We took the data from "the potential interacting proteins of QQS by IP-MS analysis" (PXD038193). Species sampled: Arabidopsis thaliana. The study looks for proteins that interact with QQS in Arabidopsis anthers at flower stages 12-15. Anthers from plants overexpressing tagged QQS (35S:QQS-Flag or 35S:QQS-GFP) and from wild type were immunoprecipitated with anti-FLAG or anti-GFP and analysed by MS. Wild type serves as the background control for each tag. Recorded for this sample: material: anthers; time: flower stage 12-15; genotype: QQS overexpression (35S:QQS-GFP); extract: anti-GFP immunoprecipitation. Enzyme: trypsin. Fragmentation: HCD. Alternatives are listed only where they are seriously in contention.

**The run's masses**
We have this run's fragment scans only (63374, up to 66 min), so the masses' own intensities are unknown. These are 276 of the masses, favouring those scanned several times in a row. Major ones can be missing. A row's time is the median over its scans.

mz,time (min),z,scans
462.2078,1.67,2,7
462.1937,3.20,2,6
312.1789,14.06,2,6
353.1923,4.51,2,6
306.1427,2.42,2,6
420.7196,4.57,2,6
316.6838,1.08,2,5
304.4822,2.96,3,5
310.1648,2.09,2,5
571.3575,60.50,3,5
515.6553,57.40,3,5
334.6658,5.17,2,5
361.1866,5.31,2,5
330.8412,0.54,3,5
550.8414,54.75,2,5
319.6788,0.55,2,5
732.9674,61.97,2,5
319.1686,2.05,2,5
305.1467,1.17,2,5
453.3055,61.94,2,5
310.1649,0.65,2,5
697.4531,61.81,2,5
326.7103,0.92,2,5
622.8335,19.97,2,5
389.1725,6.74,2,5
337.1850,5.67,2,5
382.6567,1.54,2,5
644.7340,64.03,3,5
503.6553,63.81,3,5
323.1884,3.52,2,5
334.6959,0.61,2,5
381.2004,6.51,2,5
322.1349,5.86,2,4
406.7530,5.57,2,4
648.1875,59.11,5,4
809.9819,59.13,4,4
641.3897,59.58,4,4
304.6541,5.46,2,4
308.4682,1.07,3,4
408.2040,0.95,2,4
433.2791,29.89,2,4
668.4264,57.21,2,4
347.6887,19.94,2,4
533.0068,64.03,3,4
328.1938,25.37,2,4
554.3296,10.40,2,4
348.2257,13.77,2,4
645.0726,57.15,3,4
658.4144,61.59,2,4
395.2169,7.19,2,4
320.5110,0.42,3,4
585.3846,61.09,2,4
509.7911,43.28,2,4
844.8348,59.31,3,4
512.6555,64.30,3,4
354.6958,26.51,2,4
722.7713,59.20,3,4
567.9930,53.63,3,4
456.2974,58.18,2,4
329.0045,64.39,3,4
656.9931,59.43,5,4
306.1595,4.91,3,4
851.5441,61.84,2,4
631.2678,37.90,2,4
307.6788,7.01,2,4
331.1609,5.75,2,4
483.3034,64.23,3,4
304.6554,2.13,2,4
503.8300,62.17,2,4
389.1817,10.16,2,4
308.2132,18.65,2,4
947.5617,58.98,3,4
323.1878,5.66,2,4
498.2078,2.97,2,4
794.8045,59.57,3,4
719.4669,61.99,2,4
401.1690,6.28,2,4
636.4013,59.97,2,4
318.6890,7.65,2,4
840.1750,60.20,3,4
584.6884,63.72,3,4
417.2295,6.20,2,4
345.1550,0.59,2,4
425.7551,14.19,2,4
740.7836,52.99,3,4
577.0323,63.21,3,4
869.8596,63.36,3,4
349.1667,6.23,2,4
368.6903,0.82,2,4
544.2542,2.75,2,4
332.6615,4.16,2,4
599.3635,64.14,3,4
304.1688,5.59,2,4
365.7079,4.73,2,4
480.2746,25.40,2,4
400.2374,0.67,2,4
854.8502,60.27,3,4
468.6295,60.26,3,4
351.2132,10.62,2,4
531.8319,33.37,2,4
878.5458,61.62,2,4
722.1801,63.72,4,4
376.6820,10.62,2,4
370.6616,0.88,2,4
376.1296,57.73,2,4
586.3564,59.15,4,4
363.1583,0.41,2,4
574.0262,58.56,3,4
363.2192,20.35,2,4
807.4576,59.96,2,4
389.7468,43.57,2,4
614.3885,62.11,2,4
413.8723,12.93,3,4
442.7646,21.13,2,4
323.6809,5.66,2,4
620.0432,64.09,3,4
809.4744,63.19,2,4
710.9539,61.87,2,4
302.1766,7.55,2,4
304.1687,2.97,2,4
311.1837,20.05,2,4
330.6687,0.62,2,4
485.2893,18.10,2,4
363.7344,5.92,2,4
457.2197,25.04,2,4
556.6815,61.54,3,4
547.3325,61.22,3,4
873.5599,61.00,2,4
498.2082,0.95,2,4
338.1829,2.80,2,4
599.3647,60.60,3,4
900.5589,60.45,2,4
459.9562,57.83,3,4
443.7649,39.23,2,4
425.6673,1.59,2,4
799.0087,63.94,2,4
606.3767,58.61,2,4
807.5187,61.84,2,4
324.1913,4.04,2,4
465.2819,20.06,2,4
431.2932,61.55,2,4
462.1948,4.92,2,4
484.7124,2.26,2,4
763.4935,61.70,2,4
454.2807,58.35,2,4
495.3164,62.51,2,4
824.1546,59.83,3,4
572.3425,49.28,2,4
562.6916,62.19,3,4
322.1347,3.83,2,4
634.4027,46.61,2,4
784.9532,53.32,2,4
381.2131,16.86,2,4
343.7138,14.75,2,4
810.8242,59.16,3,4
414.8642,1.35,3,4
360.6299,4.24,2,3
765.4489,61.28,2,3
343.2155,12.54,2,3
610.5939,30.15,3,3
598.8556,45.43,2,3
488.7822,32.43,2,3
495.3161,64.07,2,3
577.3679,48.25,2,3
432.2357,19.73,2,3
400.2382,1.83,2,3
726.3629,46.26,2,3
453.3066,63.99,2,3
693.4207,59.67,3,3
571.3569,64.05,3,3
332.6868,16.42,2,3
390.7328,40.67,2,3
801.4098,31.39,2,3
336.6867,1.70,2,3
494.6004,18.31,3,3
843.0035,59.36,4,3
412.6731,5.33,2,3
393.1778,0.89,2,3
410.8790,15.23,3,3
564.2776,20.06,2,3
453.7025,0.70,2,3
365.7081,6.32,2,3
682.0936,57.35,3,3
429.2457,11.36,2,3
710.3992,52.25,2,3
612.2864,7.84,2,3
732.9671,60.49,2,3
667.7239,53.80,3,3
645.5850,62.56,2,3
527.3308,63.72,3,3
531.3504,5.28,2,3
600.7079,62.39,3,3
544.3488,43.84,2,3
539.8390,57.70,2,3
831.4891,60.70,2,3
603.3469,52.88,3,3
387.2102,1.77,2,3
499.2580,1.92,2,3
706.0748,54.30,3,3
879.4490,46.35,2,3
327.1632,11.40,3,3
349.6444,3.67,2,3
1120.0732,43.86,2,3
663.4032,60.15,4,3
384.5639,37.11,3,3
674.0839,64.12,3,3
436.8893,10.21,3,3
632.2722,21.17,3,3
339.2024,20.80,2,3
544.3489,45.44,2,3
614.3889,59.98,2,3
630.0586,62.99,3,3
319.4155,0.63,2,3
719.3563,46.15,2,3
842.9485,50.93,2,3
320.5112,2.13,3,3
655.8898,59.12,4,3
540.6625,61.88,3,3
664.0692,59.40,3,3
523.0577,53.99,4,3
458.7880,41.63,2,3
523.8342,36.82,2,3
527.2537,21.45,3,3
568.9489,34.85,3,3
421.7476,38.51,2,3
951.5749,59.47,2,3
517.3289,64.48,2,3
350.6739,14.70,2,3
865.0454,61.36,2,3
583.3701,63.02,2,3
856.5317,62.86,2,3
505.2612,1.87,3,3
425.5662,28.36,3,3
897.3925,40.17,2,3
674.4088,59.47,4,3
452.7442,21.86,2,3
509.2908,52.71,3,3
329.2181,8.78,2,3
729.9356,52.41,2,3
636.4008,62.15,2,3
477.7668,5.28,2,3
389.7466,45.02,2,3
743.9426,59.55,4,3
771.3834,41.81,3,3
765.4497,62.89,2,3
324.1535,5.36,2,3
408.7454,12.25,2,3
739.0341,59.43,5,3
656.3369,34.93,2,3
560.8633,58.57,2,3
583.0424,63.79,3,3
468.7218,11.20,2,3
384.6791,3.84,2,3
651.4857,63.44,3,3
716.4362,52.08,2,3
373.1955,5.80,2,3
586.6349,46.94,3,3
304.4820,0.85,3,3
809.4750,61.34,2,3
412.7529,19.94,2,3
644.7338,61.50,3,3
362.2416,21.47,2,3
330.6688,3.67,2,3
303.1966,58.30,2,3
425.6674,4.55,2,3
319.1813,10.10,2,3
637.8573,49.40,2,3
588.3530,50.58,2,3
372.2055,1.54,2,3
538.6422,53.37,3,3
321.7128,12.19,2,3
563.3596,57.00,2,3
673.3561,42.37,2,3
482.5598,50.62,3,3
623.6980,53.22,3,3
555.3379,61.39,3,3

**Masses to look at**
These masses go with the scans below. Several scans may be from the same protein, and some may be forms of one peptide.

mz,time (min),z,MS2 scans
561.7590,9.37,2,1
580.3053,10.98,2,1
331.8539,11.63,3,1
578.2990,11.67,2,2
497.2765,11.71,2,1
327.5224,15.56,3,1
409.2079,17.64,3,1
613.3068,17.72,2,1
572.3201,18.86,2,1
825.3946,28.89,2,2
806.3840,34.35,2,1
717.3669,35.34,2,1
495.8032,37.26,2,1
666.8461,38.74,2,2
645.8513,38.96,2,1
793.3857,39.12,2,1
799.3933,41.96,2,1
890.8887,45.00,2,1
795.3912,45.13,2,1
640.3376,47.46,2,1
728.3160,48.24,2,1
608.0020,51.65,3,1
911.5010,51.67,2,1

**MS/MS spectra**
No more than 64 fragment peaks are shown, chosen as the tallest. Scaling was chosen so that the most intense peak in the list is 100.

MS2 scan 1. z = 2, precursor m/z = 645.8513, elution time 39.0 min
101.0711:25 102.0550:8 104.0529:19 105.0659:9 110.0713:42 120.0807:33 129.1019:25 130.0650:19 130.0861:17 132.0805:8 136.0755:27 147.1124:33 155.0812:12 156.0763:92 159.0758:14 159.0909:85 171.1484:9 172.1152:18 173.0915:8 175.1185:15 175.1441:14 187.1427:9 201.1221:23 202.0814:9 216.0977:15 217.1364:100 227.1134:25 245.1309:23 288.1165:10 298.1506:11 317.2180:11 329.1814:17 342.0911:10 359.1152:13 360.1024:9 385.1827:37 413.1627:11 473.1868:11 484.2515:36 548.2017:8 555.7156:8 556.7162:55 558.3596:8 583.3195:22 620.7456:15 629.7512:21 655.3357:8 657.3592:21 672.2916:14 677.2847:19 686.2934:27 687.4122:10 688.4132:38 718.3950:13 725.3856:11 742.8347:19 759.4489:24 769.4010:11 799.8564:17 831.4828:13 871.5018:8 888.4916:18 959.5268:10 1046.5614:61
Peak assignments:
- y1, 175.1185
- y6, 688.4132
- y7, 759.4489
- y8, 888.4916
- y9, 959.5268
- y10, 1046.5614
- b2, 245.1309
- a2, 217.1364
- int(SAE), 288.1165
- imm(E), 102.0550
- imm(M), 104.0529
- imm(F), 120.0807
Ranked matches:
- MISAEAPVVFAR (85%)
Source protein: Nuclear transcription factor Y subunit C-9 (NFYC9, Q8L4B2) (or a close relative)

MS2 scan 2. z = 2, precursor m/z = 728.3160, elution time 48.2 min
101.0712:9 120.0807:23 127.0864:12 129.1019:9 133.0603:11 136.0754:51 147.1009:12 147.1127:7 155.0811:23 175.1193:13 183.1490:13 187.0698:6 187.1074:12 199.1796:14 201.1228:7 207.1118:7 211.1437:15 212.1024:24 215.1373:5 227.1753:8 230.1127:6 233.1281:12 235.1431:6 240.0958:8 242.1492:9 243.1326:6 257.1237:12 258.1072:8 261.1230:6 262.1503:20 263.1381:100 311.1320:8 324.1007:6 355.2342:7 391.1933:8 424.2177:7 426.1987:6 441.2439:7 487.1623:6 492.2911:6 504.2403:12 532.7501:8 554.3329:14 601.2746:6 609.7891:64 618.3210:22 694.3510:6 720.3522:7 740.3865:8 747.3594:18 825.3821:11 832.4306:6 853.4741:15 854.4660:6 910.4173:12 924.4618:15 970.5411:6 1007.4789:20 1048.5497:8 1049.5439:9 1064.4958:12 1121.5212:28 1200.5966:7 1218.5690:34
Peak assignments: none
Ranked matches: not identified

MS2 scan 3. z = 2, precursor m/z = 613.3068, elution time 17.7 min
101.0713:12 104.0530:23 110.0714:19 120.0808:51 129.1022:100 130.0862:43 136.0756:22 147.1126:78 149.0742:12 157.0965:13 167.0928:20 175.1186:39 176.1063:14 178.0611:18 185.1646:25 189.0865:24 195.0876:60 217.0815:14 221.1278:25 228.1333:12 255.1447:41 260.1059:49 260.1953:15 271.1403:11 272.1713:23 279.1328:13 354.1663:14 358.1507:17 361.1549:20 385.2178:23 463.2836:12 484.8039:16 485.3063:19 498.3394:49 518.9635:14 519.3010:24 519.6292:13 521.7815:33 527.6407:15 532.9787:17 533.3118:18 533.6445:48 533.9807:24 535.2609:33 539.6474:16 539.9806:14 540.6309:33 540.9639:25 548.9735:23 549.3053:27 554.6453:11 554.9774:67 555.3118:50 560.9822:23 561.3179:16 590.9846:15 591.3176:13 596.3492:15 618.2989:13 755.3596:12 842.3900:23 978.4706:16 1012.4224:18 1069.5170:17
Peak assignments:
- y1, 175.1186
- y4, 618.2989
- y5, 755.3596
- y6, 842.3900
- y9, 1069.5170
- y9(2+), 535.2609
- b2, 157.0965
- b4, 271.1403
- a2, 129.1022
- imm(Q), 101.0713
- imm(H), 110.0714
Ranked matches:
- GVGGLSHEQWR (99%)
Source protein: DNA damage-binding protein 1a (DDB1A, Q9M0V3) (or a close relative)

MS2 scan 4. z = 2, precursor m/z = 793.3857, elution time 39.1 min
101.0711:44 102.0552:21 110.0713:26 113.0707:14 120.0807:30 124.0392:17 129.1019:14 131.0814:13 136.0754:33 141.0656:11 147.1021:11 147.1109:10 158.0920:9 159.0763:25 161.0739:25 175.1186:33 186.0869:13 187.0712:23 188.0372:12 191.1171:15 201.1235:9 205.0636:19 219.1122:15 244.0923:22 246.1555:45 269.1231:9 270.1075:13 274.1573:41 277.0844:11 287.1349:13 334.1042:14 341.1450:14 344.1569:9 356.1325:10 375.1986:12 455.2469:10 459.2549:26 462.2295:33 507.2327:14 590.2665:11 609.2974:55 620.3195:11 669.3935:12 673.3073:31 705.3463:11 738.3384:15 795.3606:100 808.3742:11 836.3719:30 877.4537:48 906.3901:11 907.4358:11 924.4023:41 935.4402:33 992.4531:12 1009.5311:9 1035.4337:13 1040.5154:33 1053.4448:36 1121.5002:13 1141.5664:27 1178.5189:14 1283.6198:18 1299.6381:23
Peak assignments:
- y1, 175.1186
- y4, 507.2327
- y5, 620.3195
- y8, 877.4537
- y9, 1040.5154
- y10, 1141.5664
- y12, 1299.6381
- b2, 159.0763
- b3, 287.1349
- b4, 344.1569
- y1-NH3, 158.0920
- y13-H2O(2+), 705.3463
- b2-H2O, 141.0656
- b3-H2O, 269.1231
- b3-NH3, 270.1075
- a2, 131.0814
- imm(Q), 101.0711
- imm(Y), 136.0754
Ranked matches:
- SAQGTTYGSLLNSMR (99%)
Source protein: Metacaspase-1 (AMC1, Q7XJE6)

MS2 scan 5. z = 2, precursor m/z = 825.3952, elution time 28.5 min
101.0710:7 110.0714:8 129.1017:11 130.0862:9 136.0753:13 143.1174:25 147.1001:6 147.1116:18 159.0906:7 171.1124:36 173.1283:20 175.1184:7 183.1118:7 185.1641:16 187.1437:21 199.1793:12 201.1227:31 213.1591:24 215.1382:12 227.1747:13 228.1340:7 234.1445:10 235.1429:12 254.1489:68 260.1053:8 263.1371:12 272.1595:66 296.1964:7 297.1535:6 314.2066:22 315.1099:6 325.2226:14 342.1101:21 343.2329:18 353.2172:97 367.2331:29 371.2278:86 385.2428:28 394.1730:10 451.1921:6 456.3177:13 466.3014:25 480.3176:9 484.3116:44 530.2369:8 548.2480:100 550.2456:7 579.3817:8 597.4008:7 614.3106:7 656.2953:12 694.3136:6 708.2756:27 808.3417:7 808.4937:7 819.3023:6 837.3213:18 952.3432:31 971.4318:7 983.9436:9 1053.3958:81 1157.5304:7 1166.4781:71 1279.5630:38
Peak assignments:
- y1, 147.1116
- y2, 234.1445
- y3, 394.1730
- y4, 451.1921
- y5, 548.2480
- y6, 708.2756
- y7, 837.3213
- y8, 952.3432
- y9, 1053.3958
- y10, 1166.4781
- y11, 1279.5630
- b2, 171.1124
- b3, 272.1595
- b4, 371.2278
- b5, 484.3116
- b6, 597.4008
- y1-H2O, 129.1017
- y1-NH3, 130.0862
- y5-H2O, 530.2369
- y7-H2O, 819.3023
- b3-H2O, 254.1489
- b4-H2O, 353.2172
- b5-H2O, 466.3014
- b6-H2O, 579.3817
- a2, 143.1174
- a4, 343.2329
- a5, 456.3177
- int(VT-CO), 173.1283
- int(VT-H2O), 183.1118
- int(VI-CO), 185.1641
- int(IT-CO), 187.1437
- int(II-CO), 199.1793
- int(VT), 201.1227
- int(VI), 213.1591
- int(IT), 215.1382
- int(II), 227.1747
- int(TVI-H2O), 296.1964
- int(TVI), 314.2066
- int(C[Carbamidomethyl]PG), 315.1099
Ranked matches:
- AVTVIITDEC[Carbamidomethyl]PGC[Carbamidomethyl]SK (99%)
Source protein: Expansin-B3 (EXPB3, Q9M0I2)

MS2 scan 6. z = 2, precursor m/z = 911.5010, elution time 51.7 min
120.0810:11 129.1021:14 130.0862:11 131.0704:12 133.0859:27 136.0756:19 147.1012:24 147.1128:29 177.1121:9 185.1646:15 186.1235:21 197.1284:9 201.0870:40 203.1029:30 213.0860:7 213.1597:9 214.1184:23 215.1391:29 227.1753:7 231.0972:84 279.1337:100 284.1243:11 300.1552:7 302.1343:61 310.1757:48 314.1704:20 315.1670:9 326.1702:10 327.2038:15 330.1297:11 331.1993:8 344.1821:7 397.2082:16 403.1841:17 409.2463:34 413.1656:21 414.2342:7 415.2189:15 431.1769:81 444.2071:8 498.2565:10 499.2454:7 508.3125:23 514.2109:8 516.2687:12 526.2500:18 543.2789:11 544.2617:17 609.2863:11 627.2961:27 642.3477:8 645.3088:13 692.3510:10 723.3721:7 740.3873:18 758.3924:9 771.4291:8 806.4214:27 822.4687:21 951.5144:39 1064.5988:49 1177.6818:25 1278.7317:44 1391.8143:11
Peak assignments:
- y1, 147.1128
- y2, 310.1757
- y3, 409.2463
- y4, 508.3125
- y7, 822.4687
- y8, 951.5144
- y9, 1064.5988
- y10, 1177.6818
- y11, 1278.7317
- y12, 1391.8143
- b2, 231.0972
- b3, 302.1343
- b4, 431.1769
- b5, 544.2617
- b6, 645.3088
- b7, 758.3924
- y1-H2O, 129.1021
- y1-NH3, 130.0862
- b2-H2O, 213.0860
- b3-H2O, 284.1243
- b4-H2O, 413.1656
- b5-H2O, 526.2500
- b6-H2O, 627.2961
- b7-H2O, 740.3873
- a2, 203.1029
- a4, 403.1841
- a5, 516.2687
- int(IV-CO), 185.1646
- int(IT-H2O), 197.1284
- int(EA), 201.0870
- int(IV), 213.1597
- int(IT), 215.1391
- int(LL), 227.1753
- int(AEI), 314.1704
- int(SNI), 315.1670
- int(EIT-H2O), 326.1702
- int(NIV), 327.2038
- int(EAE), 330.1297
- int(EIT), 344.1821
- int(SNIV), 414.2342
- int(AEIT), 415.2189
- int(LESN), 444.2071
- imm(Y), 136.0756
Ranked matches:
- TEAEITLLESNIVVYK (99%)
Source protein: Coatomer subunit zeta-3 (At4g08520, Q8H1F4)

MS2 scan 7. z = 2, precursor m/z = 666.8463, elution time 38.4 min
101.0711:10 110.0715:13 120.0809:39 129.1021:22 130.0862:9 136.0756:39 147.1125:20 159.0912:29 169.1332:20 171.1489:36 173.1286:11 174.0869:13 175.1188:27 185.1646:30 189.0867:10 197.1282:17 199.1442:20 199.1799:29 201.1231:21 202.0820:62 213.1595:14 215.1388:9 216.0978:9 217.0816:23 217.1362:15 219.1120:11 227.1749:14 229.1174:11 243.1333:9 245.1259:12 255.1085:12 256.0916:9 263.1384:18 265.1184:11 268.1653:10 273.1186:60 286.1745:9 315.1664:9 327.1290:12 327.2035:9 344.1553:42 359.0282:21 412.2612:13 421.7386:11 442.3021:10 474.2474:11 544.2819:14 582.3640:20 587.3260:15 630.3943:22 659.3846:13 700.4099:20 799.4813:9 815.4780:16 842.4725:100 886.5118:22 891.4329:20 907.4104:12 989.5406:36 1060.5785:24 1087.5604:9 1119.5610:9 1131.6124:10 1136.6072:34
Peak assignments:
- y1, 175.1188
- y6, 630.3943
- y8, 842.4725
- y8(2+), 421.7386
- y9, 989.5406
- y10, 1060.5785
- y11, 1131.6124
- b2, 202.0820
- b3, 273.1186
- b4, 344.1553
- b3-H2O, 255.1085
- b3-NH3, 256.0916
- b4-NH3, 327.1290
- a2, 174.0869
- a3, 245.1259
- imm(F), 120.0809
Ranked matches:
- NSAAFPDSLAIAR (99%)
Source protein: DNA damage-binding protein 1a (DDB1A, Q9M0V3) (or a close relative)

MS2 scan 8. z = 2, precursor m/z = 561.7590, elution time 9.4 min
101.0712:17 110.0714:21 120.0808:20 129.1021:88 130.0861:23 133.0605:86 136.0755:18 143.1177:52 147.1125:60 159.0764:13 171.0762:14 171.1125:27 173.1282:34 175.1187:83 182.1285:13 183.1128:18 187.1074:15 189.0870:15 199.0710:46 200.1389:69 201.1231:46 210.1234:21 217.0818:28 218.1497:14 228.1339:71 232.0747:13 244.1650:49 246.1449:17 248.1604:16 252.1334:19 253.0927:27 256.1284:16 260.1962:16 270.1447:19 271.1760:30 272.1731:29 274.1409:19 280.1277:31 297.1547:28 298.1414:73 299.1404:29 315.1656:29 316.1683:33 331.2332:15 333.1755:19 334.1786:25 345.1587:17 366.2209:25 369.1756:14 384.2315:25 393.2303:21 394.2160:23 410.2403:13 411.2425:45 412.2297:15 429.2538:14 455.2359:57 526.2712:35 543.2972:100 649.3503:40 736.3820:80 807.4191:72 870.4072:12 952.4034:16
Peak assignments:
- y1, 147.1125
- y2, 248.1604
- y8, 952.4034
- b2, 171.1125
- y1-H2O, 129.1021
- y1-NH3, 130.0861
- a2, 143.1177
Ranked matches:
- GLSNEDC[Carbamidomethyl]VTK (55%)
Source protein: Eukaryotic translation initiation factor 3 subunit M (F14P3.15, Q8W4A0), if the peptide is right

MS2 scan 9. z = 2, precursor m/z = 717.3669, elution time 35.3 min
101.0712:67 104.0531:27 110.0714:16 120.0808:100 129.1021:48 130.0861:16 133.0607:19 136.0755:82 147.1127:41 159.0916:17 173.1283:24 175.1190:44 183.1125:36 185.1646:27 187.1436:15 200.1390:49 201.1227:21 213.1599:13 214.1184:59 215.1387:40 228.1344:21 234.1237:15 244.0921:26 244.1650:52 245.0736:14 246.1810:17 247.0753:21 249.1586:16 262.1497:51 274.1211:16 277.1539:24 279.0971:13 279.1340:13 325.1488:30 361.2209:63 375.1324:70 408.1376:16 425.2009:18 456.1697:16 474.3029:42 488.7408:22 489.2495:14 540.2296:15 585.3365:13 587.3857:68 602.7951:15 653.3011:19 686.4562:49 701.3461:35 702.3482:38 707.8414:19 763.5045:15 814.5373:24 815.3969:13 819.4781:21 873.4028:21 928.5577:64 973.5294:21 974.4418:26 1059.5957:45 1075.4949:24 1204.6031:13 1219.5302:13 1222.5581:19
Peak assignments:
- y1, 175.1190
- y2, 262.1497
- y3, 361.2209
- y4, 474.3029
- y5, 587.3857
- y6, 686.4562
- y8, 928.5577
- y9, 1059.5957
- b2, 247.0753
- b3, 375.1324
- imm(Q), 101.0712
- imm(M), 104.0531
Ranked matches:
- MDQMNQVLIVSR (99%)
Source protein: Eukaryotic translation initiation factor 3 subunit M (F14P3.15, Q8W4A0)
Likely interfering peptide: VNFTTGYIDYDK (2+, m/z 718.34): y1 147.1127, b2 214.1184, y3 425.2009, y4 540.2296, y7 873.4028, y8 974.4418, y9 1075.4949, y10 1222.5581

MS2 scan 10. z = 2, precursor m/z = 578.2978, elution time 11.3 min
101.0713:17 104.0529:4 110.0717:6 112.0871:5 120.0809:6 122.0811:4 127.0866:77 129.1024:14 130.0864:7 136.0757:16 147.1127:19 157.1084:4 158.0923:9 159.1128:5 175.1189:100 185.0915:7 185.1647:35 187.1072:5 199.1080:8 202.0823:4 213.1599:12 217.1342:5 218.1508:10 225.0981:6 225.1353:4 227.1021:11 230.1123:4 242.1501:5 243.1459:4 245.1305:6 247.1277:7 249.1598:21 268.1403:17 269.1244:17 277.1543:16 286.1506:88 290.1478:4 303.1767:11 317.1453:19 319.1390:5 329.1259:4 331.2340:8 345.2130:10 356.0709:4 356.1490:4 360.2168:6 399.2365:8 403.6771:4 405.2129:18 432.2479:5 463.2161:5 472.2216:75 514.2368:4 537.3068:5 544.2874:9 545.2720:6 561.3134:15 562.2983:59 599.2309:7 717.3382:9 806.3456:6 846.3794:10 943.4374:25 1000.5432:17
Peak assignments:
- y1, 147.1127
- y3, 345.2130
- y6, 717.3382
- y7, 846.3794
- y8, 943.4374
- y8(2+), 472.2216
- b2, 213.1599
- y1-H2O, 129.1024
- y1-NH3, 130.0864
- y8-H2O(2+), 463.2161
- a2, 185.1647
- int(PEENE), 599.2309
Ranked matches:
- VLPEENEPTK (99%)
Source protein: DNA damage-binding protein 1a (DDB1A, Q9M0V3) (or a close relative)

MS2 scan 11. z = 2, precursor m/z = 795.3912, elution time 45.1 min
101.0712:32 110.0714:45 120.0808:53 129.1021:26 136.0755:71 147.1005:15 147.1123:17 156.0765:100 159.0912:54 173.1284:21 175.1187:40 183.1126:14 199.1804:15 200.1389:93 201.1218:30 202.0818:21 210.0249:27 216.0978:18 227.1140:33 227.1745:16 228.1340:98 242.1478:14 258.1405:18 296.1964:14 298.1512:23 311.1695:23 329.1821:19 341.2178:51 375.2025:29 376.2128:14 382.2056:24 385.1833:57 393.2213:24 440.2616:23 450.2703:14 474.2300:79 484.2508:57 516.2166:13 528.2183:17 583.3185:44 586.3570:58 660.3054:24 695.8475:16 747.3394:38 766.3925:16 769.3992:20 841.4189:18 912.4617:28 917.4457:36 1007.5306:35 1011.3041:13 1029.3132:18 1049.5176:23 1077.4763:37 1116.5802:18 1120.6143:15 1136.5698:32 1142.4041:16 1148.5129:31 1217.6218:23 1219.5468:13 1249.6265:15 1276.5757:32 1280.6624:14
Peak assignments:
- y1, 175.1187
- y4, 474.2300
- y5, 660.3054
- y6, 747.3394
- y8, 917.4457
- y9, 1077.4763
- y10, 1148.5129
- y11, 1219.5468
- y12, 1276.5757
- b2, 201.1218
- b2-H2O, 183.1126
- b3-H2O, 296.1964
- b10-H2O, 912.4617
- a2, 173.1284
- int(IGA), 242.1478
- int(SIGA), 329.1821
- int(LSWP), 484.2508
- imm(W), 159.0912
Ranked matches:
- LSIGAAC[Carbamidomethyl]GLSWPSDR (99%)
Source protein: Glucomannan 4-beta-mannosyltransferase 2 (CSLA2, Q9FNI7) (or a close relative)

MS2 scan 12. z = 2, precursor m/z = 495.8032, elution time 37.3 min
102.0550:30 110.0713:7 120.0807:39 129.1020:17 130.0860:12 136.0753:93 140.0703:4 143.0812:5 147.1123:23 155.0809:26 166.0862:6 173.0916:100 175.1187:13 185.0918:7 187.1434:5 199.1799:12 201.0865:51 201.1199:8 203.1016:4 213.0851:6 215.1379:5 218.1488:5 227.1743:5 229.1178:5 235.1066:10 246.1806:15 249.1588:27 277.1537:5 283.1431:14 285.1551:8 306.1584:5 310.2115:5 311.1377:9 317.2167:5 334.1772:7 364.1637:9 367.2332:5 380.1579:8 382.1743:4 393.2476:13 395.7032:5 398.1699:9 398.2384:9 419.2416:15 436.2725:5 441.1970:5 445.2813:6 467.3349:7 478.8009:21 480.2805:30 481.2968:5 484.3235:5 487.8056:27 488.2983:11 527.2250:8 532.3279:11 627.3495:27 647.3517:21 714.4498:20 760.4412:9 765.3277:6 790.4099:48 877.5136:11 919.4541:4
Peak assignments:
- y1, 147.1123
- y2, 218.1488
- y3, 317.2167
- y7, 714.4498
- y8, 877.5136
- b2, 277.1537
- b3, 334.1772
- y1-H2O, 129.1020
- y1-NH3, 130.0860
- y2-NH3, 201.1199
- a2, 249.1588
- int(GLN), 285.1551
- int(GLNI), 398.2384
- imm(Y), 136.0753
Ranked matches:
- IYGLNIVAK (99%)
Source protein: Arogenate dehydratase/prephenate dehydratase 2, chloroplastic (ADT2, Q9SSE7)
Likely interfering peptide: AEYFSFVK (2+, m/z 495.75): b2 201.0865, y2 246.1806, y3 393.2476, y4 480.2805, y5 627.3495, y6 790.4099, y7 919.4541

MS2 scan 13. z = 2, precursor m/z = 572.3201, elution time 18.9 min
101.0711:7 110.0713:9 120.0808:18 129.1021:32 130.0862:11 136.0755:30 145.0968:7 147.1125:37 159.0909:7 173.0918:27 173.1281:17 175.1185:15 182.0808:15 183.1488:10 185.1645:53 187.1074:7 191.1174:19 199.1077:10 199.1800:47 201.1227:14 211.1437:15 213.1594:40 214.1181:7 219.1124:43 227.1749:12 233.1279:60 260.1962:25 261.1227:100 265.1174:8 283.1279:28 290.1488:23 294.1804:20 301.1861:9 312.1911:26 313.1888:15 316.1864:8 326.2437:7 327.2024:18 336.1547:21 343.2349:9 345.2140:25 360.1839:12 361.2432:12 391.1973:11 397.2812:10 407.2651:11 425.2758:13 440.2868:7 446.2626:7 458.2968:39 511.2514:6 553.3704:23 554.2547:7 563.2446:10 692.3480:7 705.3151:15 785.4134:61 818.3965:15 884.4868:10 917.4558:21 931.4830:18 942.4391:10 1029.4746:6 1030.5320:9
Peak assignments:
- y1, 147.1125
- y6, 705.3151
- y7, 818.3965
- y8, 931.4830
- b2, 213.1594
- b3, 326.2437
- b5, 553.3704
- y1-H2O, 129.1021
- y1-NH3, 130.0862
- a2, 185.1645
Ranked matches:
- IVILNSNNEK (75%)

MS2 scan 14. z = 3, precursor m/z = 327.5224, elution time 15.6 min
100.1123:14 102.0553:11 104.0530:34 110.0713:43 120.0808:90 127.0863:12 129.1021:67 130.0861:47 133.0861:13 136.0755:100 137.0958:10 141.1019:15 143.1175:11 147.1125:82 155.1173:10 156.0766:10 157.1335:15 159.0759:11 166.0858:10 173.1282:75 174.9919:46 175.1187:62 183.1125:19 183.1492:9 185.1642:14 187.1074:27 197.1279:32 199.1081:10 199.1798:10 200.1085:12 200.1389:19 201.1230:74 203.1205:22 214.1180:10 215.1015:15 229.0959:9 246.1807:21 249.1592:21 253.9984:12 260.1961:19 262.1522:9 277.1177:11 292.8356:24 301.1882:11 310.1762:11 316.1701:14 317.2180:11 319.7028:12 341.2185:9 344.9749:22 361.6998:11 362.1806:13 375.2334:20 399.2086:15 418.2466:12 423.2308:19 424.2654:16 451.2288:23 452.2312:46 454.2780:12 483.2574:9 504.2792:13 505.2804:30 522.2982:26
Peak assignments:
- y1, 147.1125
- y2, 246.1807
- y3, 317.2180
- y4, 454.2780
- y6(2+), 319.7028
- y1-H2O, 129.1021
- y1-NH3, 130.0861
- a2, 200.1389
- imm(H), 110.0713
Ranked matches:
- NLDAIHAVK (99%)
Source protein: Pentatricopeptide repeat-containing protein At1g19720 (DYW7, Q9FXH1)

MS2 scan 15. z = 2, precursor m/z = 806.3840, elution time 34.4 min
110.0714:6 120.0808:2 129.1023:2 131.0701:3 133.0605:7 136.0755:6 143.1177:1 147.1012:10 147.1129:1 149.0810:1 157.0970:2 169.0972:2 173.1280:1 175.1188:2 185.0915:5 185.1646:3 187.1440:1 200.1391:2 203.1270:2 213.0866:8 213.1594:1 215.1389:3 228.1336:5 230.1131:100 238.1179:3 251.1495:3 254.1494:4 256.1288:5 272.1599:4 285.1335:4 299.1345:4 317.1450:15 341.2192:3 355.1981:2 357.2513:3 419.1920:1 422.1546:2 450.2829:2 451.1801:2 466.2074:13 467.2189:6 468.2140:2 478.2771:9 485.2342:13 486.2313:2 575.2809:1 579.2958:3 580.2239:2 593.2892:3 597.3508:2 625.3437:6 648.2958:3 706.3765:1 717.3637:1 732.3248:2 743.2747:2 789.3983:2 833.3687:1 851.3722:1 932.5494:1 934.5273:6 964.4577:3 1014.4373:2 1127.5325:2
Peak assignments:
- y1, 133.0605
- y2, 230.1131
- y3, 317.1450
- y5, 485.2342
- y6, 648.2958
- b2, 215.1389
- b3, 272.1599
- b7, 706.3765
- b9, 964.4577
- b10, 1127.5325
- y2-NH3, 213.0866
- y3-H2O, 299.1345
- y5-H2O, 467.2189
- b3-H2O, 254.1494
- a2, 187.1440
- int(SP-CO), 157.0970
- int(PA), 169.0972
- int(SP), 185.0915
- int(PAS-H2O), 238.1179
- int(PAS), 256.1288
- int(YPAS), 419.1920
- int(YEE), 422.1546
- int(TGYE), 451.1801
- imm(Y), 136.0755
Ranked matches:
- ITGITGYEEYPASPN (99%)
Source protein: Large ribosomal subunit protein bL21c (RPL21, P51412)

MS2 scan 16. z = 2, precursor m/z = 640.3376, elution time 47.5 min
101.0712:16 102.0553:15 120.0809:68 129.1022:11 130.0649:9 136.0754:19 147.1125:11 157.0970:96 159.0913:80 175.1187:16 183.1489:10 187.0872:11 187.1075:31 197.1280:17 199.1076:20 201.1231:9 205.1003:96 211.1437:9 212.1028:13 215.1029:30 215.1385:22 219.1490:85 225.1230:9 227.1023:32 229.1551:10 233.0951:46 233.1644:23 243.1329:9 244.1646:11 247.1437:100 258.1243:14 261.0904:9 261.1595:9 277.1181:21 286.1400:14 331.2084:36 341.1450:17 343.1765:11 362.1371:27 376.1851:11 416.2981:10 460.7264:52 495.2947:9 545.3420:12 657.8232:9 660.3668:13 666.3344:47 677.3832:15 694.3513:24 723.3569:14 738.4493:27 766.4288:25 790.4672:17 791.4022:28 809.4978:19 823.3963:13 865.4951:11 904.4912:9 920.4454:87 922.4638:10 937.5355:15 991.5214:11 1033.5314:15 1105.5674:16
Peak assignments:
- y1, 175.1187
- y3, 331.2084
- y6, 694.3513
- y7, 823.3963
- y8, 920.4454
- y8(2+), 460.7264
- y9, 1033.5314
- b2, 247.1437
- a2, 219.1490
- imm(E), 102.0553
- imm(F), 120.0809
Ranked matches:
- FVLPETFDGVR (99%)
Source protein: Glucomannan 4-beta-mannosyltransferase 2 (CSLA2, Q9FNI7)
Likely interfering peptide: TMEINPENSIMDELRK (3+, m/z 640.64): y1 147.1125, b2 233.0951, b3 362.1371, y3 416.2981, y4 545.3420, y5 660.3668, y6 791.4022, y7 904.4912, y8 991.5214, y9 1105.5674

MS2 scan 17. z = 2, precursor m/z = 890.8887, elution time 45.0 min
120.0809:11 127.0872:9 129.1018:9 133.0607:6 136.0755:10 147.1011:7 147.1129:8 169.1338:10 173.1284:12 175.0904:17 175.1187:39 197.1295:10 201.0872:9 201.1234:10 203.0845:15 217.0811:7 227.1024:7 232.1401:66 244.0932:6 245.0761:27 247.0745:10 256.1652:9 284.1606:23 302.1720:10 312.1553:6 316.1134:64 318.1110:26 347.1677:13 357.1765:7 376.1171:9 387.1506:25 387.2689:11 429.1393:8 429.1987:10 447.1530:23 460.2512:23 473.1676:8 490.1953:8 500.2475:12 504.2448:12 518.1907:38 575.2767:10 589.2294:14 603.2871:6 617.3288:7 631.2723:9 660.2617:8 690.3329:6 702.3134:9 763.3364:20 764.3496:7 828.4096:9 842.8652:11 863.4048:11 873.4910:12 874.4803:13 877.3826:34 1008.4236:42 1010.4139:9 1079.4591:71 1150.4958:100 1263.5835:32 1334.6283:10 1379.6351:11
Peak assignments:
- y1, 175.1187
- y2, 232.1401
- y3, 347.1677
- y4, 460.2512
- y5, 575.2767
- y7, 763.3364
- y8, 877.3826
- y9, 1008.4236
- y10, 1079.4591
- y11, 1150.4958
- y12, 1263.5835
- y13, 1334.6283
- b2, 203.0845
- b3, 318.1110
- b4, 447.1530
- b5, 518.1907
- b6, 631.2723
- b7, 702.3134
- b4-H2O, 429.1393
- a2, 175.0904
- a5, 490.1953
- int(EA), 201.0872
- int(DE-CO), 217.0811
- int(DE), 245.0761
- int(MD), 247.0745
- int(AIA), 256.1652
- int(DEA), 316.1134
- int(MDE), 376.1171
- int(DEAI), 429.1987
Ranked matches:
- AMDEAIAAMNGMDLDGR (99%)
Source protein: Glycine-rich RNA-binding protein RZ1A (RZ1A, Q9LIN3)

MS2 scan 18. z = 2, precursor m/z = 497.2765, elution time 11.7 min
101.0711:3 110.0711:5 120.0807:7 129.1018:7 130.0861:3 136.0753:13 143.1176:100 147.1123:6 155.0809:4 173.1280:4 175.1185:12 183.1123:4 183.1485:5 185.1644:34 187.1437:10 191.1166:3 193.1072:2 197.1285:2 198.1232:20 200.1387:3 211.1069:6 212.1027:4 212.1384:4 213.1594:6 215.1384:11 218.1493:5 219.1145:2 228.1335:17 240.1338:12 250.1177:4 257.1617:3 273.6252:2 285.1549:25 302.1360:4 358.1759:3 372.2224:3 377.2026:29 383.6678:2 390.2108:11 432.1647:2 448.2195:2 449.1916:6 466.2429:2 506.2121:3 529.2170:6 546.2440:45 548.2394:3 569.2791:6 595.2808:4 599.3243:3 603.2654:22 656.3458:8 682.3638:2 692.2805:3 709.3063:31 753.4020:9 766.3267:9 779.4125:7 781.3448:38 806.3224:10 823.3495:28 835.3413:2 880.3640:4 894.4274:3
Peak assignments:
- y1, 175.1185
- y5, 569.2791
- y6, 682.3638
- y7, 779.4125
- y7(2+), 390.2108
- b2, 215.1384
- b2-H2O, 197.1285
- a2, 187.1437
- imm(H), 110.0711
Ranked matches:
- TIPLGEHAR (45%)
- TIPIGEHAR (45%)
The I/L forms fit the peaks equally well.
Source protein: DNA damage-binding protein 1a (DDB1A, Q9M0V3) (or a close relative)
Likely interfering peptide: VIGEEYQR (2+, m/z 497.25): b2 213.1594, y3 466.2429, y4 595.2808, y6 781.3448, y7 894.4274

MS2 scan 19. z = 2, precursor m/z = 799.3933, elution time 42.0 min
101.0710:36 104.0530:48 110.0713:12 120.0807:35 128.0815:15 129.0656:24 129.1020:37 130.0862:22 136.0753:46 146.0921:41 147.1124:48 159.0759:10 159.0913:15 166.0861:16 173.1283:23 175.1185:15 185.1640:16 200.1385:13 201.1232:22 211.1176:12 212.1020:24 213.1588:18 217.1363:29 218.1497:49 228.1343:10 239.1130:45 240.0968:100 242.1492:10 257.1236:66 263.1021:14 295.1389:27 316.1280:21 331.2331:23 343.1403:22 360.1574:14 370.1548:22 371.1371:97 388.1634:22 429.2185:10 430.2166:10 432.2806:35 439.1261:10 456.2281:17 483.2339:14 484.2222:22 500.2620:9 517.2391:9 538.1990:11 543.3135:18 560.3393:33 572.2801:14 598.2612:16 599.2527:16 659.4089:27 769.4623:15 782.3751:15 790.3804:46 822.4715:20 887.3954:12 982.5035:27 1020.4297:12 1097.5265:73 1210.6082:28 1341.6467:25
Peak assignments:
- y1, 147.1124
- y2, 218.1497
- y3, 331.2331
- y4, 432.2806
- y5, 560.3393
- y6, 659.4089
- y7, 822.4715
- y8, 982.5035
- y9, 1097.5265
- y10, 1210.6082
- y11, 1341.6467
- b2, 257.1236
- b3, 388.1634
- y1-H2O, 129.1020
- y1-NH3, 130.0862
- y2-H2O, 200.1385
- y2-NH3, 201.1232
- y5-NH3, 543.3135
- b2-H2O, 239.1130
- b2-NH3, 240.0968
- b3-H2O, 370.1548
- b3-NH3, 371.1371
- b4-H2O, 483.2339
- b4-NH3, 484.2222
- b5-H2O, 598.2612
- b5-NH3, 599.2527
- b8-H2O, 1020.4297
- a1, 101.0710
- parent-H2O(2+), 790.3804
- int(VQ), 228.1343
- int(MID), 360.1574
- int(DC[Carbamidomethyl]Y), 439.1261
- int(DC[Carbamidomethyl]YV), 538.1990
- imm(M), 104.0530
- imm(Y), 136.0753
Ranked matches:
- QQMIDC[Carbamidomethyl]YVQTLAK (99%)
Source protein: Multiple organellar RNA editing factor 5, chloroplastic/mitochondrial (MORF5, Q9C7Y2) (or a close relative)

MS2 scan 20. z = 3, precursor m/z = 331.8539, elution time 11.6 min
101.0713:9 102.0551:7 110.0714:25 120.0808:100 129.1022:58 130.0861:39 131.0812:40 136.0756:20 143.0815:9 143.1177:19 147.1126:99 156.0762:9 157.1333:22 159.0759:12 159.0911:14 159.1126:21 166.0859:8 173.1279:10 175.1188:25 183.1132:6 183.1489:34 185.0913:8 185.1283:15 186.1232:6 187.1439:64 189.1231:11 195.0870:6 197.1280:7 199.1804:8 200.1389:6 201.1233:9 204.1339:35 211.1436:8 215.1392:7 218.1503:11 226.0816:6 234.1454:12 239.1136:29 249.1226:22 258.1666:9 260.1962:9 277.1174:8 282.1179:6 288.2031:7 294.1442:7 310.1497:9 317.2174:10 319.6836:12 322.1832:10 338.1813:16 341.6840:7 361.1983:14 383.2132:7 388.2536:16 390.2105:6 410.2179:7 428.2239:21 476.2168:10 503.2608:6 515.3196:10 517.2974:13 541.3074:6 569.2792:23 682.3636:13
Peak assignments:
- y1, 175.1188
- y3, 383.2132
- y5, 569.2792
- y6, 682.3636
- y6(2+), 341.6840
- y7(2+), 390.2105
- b2, 215.1392
- b8(2+), 410.2179
- b2-H2O, 197.1280
- a2, 187.1439
- imm(E), 102.0551
- imm(H), 110.0714
Ranked matches:
- TIPLGEHAR (50%)
- TIPIGEHAR (50%)
The I/L forms fit the peaks equally well.
Source protein: DNA damage-binding protein 1a (DDB1A, Q9M0V3) (or a close relative)

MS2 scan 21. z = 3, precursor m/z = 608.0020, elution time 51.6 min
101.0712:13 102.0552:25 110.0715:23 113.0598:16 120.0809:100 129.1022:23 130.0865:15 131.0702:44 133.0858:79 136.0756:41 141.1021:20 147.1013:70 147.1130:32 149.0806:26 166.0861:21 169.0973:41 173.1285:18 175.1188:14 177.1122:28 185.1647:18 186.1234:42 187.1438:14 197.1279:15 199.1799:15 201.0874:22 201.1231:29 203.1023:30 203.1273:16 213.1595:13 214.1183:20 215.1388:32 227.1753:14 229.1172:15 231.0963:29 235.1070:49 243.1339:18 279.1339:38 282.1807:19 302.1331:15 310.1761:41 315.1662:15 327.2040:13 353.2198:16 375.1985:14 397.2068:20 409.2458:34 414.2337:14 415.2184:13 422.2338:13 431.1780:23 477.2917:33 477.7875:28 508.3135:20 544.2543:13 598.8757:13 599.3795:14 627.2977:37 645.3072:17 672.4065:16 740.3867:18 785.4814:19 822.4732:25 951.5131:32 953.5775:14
Same neutral mass as scan 6, at another charge and at about the same time. Recurring here: that scan's b5, b6, y1, y2, y3, y4, y7 and y8.
Peak assignments:
- y1, 147.1130
- y2, 310.1761
- y3, 409.2458
- y4, 508.3135
- y7, 822.4732
- y8, 951.5131
- b2, 231.0963
- b3, 302.1331
- b4, 431.1780
- b5, 544.2543
- b6, 645.3072
- y1-H2O, 129.1022
- y1-NH3, 130.0865
- b6-H2O, 627.2977
- b7-H2O, 740.3867
- a2, 203.1023
- int(SNI), 315.1662
- int(NIV), 327.2040
- int(SNIV), 414.2337
- int(AEIT), 415.2184
- imm(E), 102.0552
- imm(Y), 136.0756
Ranked matches:
- TEAEITLLESNIVVYK (99%)
Source protein: Coatomer subunit zeta-3 (At4g08520, Q8H1F4)

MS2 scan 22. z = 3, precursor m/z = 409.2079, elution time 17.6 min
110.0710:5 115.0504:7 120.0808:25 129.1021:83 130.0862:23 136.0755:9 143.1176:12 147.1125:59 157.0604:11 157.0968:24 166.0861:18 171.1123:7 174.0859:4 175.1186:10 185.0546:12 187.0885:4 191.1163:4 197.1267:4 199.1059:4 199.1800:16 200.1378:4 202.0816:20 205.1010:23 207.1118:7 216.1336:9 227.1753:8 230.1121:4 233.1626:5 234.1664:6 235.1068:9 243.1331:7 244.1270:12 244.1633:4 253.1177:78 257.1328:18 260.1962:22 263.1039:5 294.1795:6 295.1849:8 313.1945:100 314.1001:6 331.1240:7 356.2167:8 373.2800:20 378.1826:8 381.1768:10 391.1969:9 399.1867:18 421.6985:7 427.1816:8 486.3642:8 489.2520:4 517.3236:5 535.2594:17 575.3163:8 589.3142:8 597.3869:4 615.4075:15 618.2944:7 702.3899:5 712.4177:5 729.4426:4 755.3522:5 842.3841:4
The same neutral mass as scan 3, in a different charge state and at about the same time. The peaks in common include that scan's b2, y1, y4, y5, y6 and y9(2+).
Peak assignments:
- y1, 175.1186
- y3, 489.2520
- y4, 618.2944
- y5, 755.3522
- y5(2+), 378.1826
- y6, 842.3841
- y6(2+), 421.6985
- y9(2+), 535.2594
- b2, 157.0968
- a2, 129.1021
- imm(H), 110.0710
Ranked matches:
- GVGGLSHEQWR (99%)
Source protein: DNA damage-binding protein 1a (DDB1A, Q9M0V3) (or a close relative)

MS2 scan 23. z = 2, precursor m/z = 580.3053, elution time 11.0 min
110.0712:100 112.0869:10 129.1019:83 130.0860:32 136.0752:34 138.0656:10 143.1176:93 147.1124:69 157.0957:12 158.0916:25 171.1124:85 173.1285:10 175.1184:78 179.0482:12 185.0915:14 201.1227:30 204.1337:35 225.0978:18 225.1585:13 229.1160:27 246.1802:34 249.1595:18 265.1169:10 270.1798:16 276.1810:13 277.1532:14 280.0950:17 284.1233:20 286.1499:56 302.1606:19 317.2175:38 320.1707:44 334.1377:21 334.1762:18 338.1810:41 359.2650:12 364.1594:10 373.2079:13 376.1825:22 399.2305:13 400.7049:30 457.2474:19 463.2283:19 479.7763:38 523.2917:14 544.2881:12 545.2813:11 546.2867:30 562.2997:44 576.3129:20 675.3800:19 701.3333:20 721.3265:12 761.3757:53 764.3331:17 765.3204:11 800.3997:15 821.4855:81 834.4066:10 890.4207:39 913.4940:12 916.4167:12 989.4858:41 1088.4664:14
Peak assignments:
- y1, 147.1124
- y3, 376.1825
- y5, 546.2867
- y7, 761.3757
- y8, 890.4207
- y9, 989.4858
- b2, 171.1124
- b3, 270.1798
- y1-H2O, 129.1019
- y1-NH3, 130.0860
- a2, 143.1176
Ranked matches:
- AVVESQGLNDK (90%)
Source protein: Large ribosomal subunit protein bL21c (RPL21, P51412)

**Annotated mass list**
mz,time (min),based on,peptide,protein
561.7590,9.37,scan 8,GLSNEDC[Carbamidomethyl]VTK (uncertain),"F14P3.15, if the peptide is right"
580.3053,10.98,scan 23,AVVESQGLNDK,RPL21
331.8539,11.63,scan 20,TIPLGEHAR (I or L uncertain),DDB1A (or a close relative)
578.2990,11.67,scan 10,VLPEENEPTK,DDB1A (or a close relative)
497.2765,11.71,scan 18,TIPLGEHAR (I or L uncertain),DDB1A (or a close relative)
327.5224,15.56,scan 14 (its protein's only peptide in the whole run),NLDAIHAVK,DYW7 (rests on one peptide)
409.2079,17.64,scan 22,GVGGLSHEQWR,DDB1A (or a close relative)
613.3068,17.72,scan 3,GVGGLSHEQWR,DDB1A (or a close relative)
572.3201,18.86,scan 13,IVILNSNNEK (uncertain),-
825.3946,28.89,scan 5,AVTVIITDEC[Carbamidomethyl]PGC[Carbamidomethyl]SK,EXPB3
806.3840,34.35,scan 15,ITGITGYEEYPASPN,RPL21
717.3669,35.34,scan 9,MDQMNQVLIVSR,F14P3.15
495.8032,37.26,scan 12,IYGLNIVAK,ADT2
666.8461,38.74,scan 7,NSAAFPDSLAIAR,DDB1A (or a close relative)
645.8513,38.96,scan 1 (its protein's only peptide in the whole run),MISAEAPVVFAR,NFYC9 (or a close relative) (rests on one peptide)
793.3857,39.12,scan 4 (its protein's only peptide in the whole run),SAQGTTYGSLLNSMR,AMC1 (rests on one peptide)
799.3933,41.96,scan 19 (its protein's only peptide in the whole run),QQMIDC[Carbamidomethyl]YVQTLAK,MORF5 (or a close relative) (rests on one peptide)
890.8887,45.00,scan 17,AMDEAIAAMNGMDLDGR,RZ1A
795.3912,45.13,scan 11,LSIGAAC[Carbamidomethyl]GLSWPSDR,CSLA2 (or a close relative)
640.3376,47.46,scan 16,FVLPETFDGVR,CSLA2
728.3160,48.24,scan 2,unlabelled,-
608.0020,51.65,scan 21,TEAEITLLESNIVVYK,At4g08520
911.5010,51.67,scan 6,TEAEITLLESNIVVYK,At4g08520

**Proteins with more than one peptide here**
- Scans 3, 7, 10, 18, 20 and 22: 4 peptides of DNA damage-binding protein 1a (DDB1A, Q9M0V3). These scans cover residues 677-689, 708-716, 791-800 and 1022-1032 of its 1088 residues. Each could also come from a close relative.
- Scans 11 and 16: 2 peptides of Glucomannan 4-beta-mannosyltransferase 2 (CSLA2, Q9FNI7). These scans cover residues 8-18 and 114-128 of its 534 residues. 1 of the peptides could also come from a close relative.
- Scans 15 and 23: 2 peptides of Large ribosomal subunit protein bL21c (RPL21, P51412). These scans cover residues 161-171 and 198-212 of its 220 residues.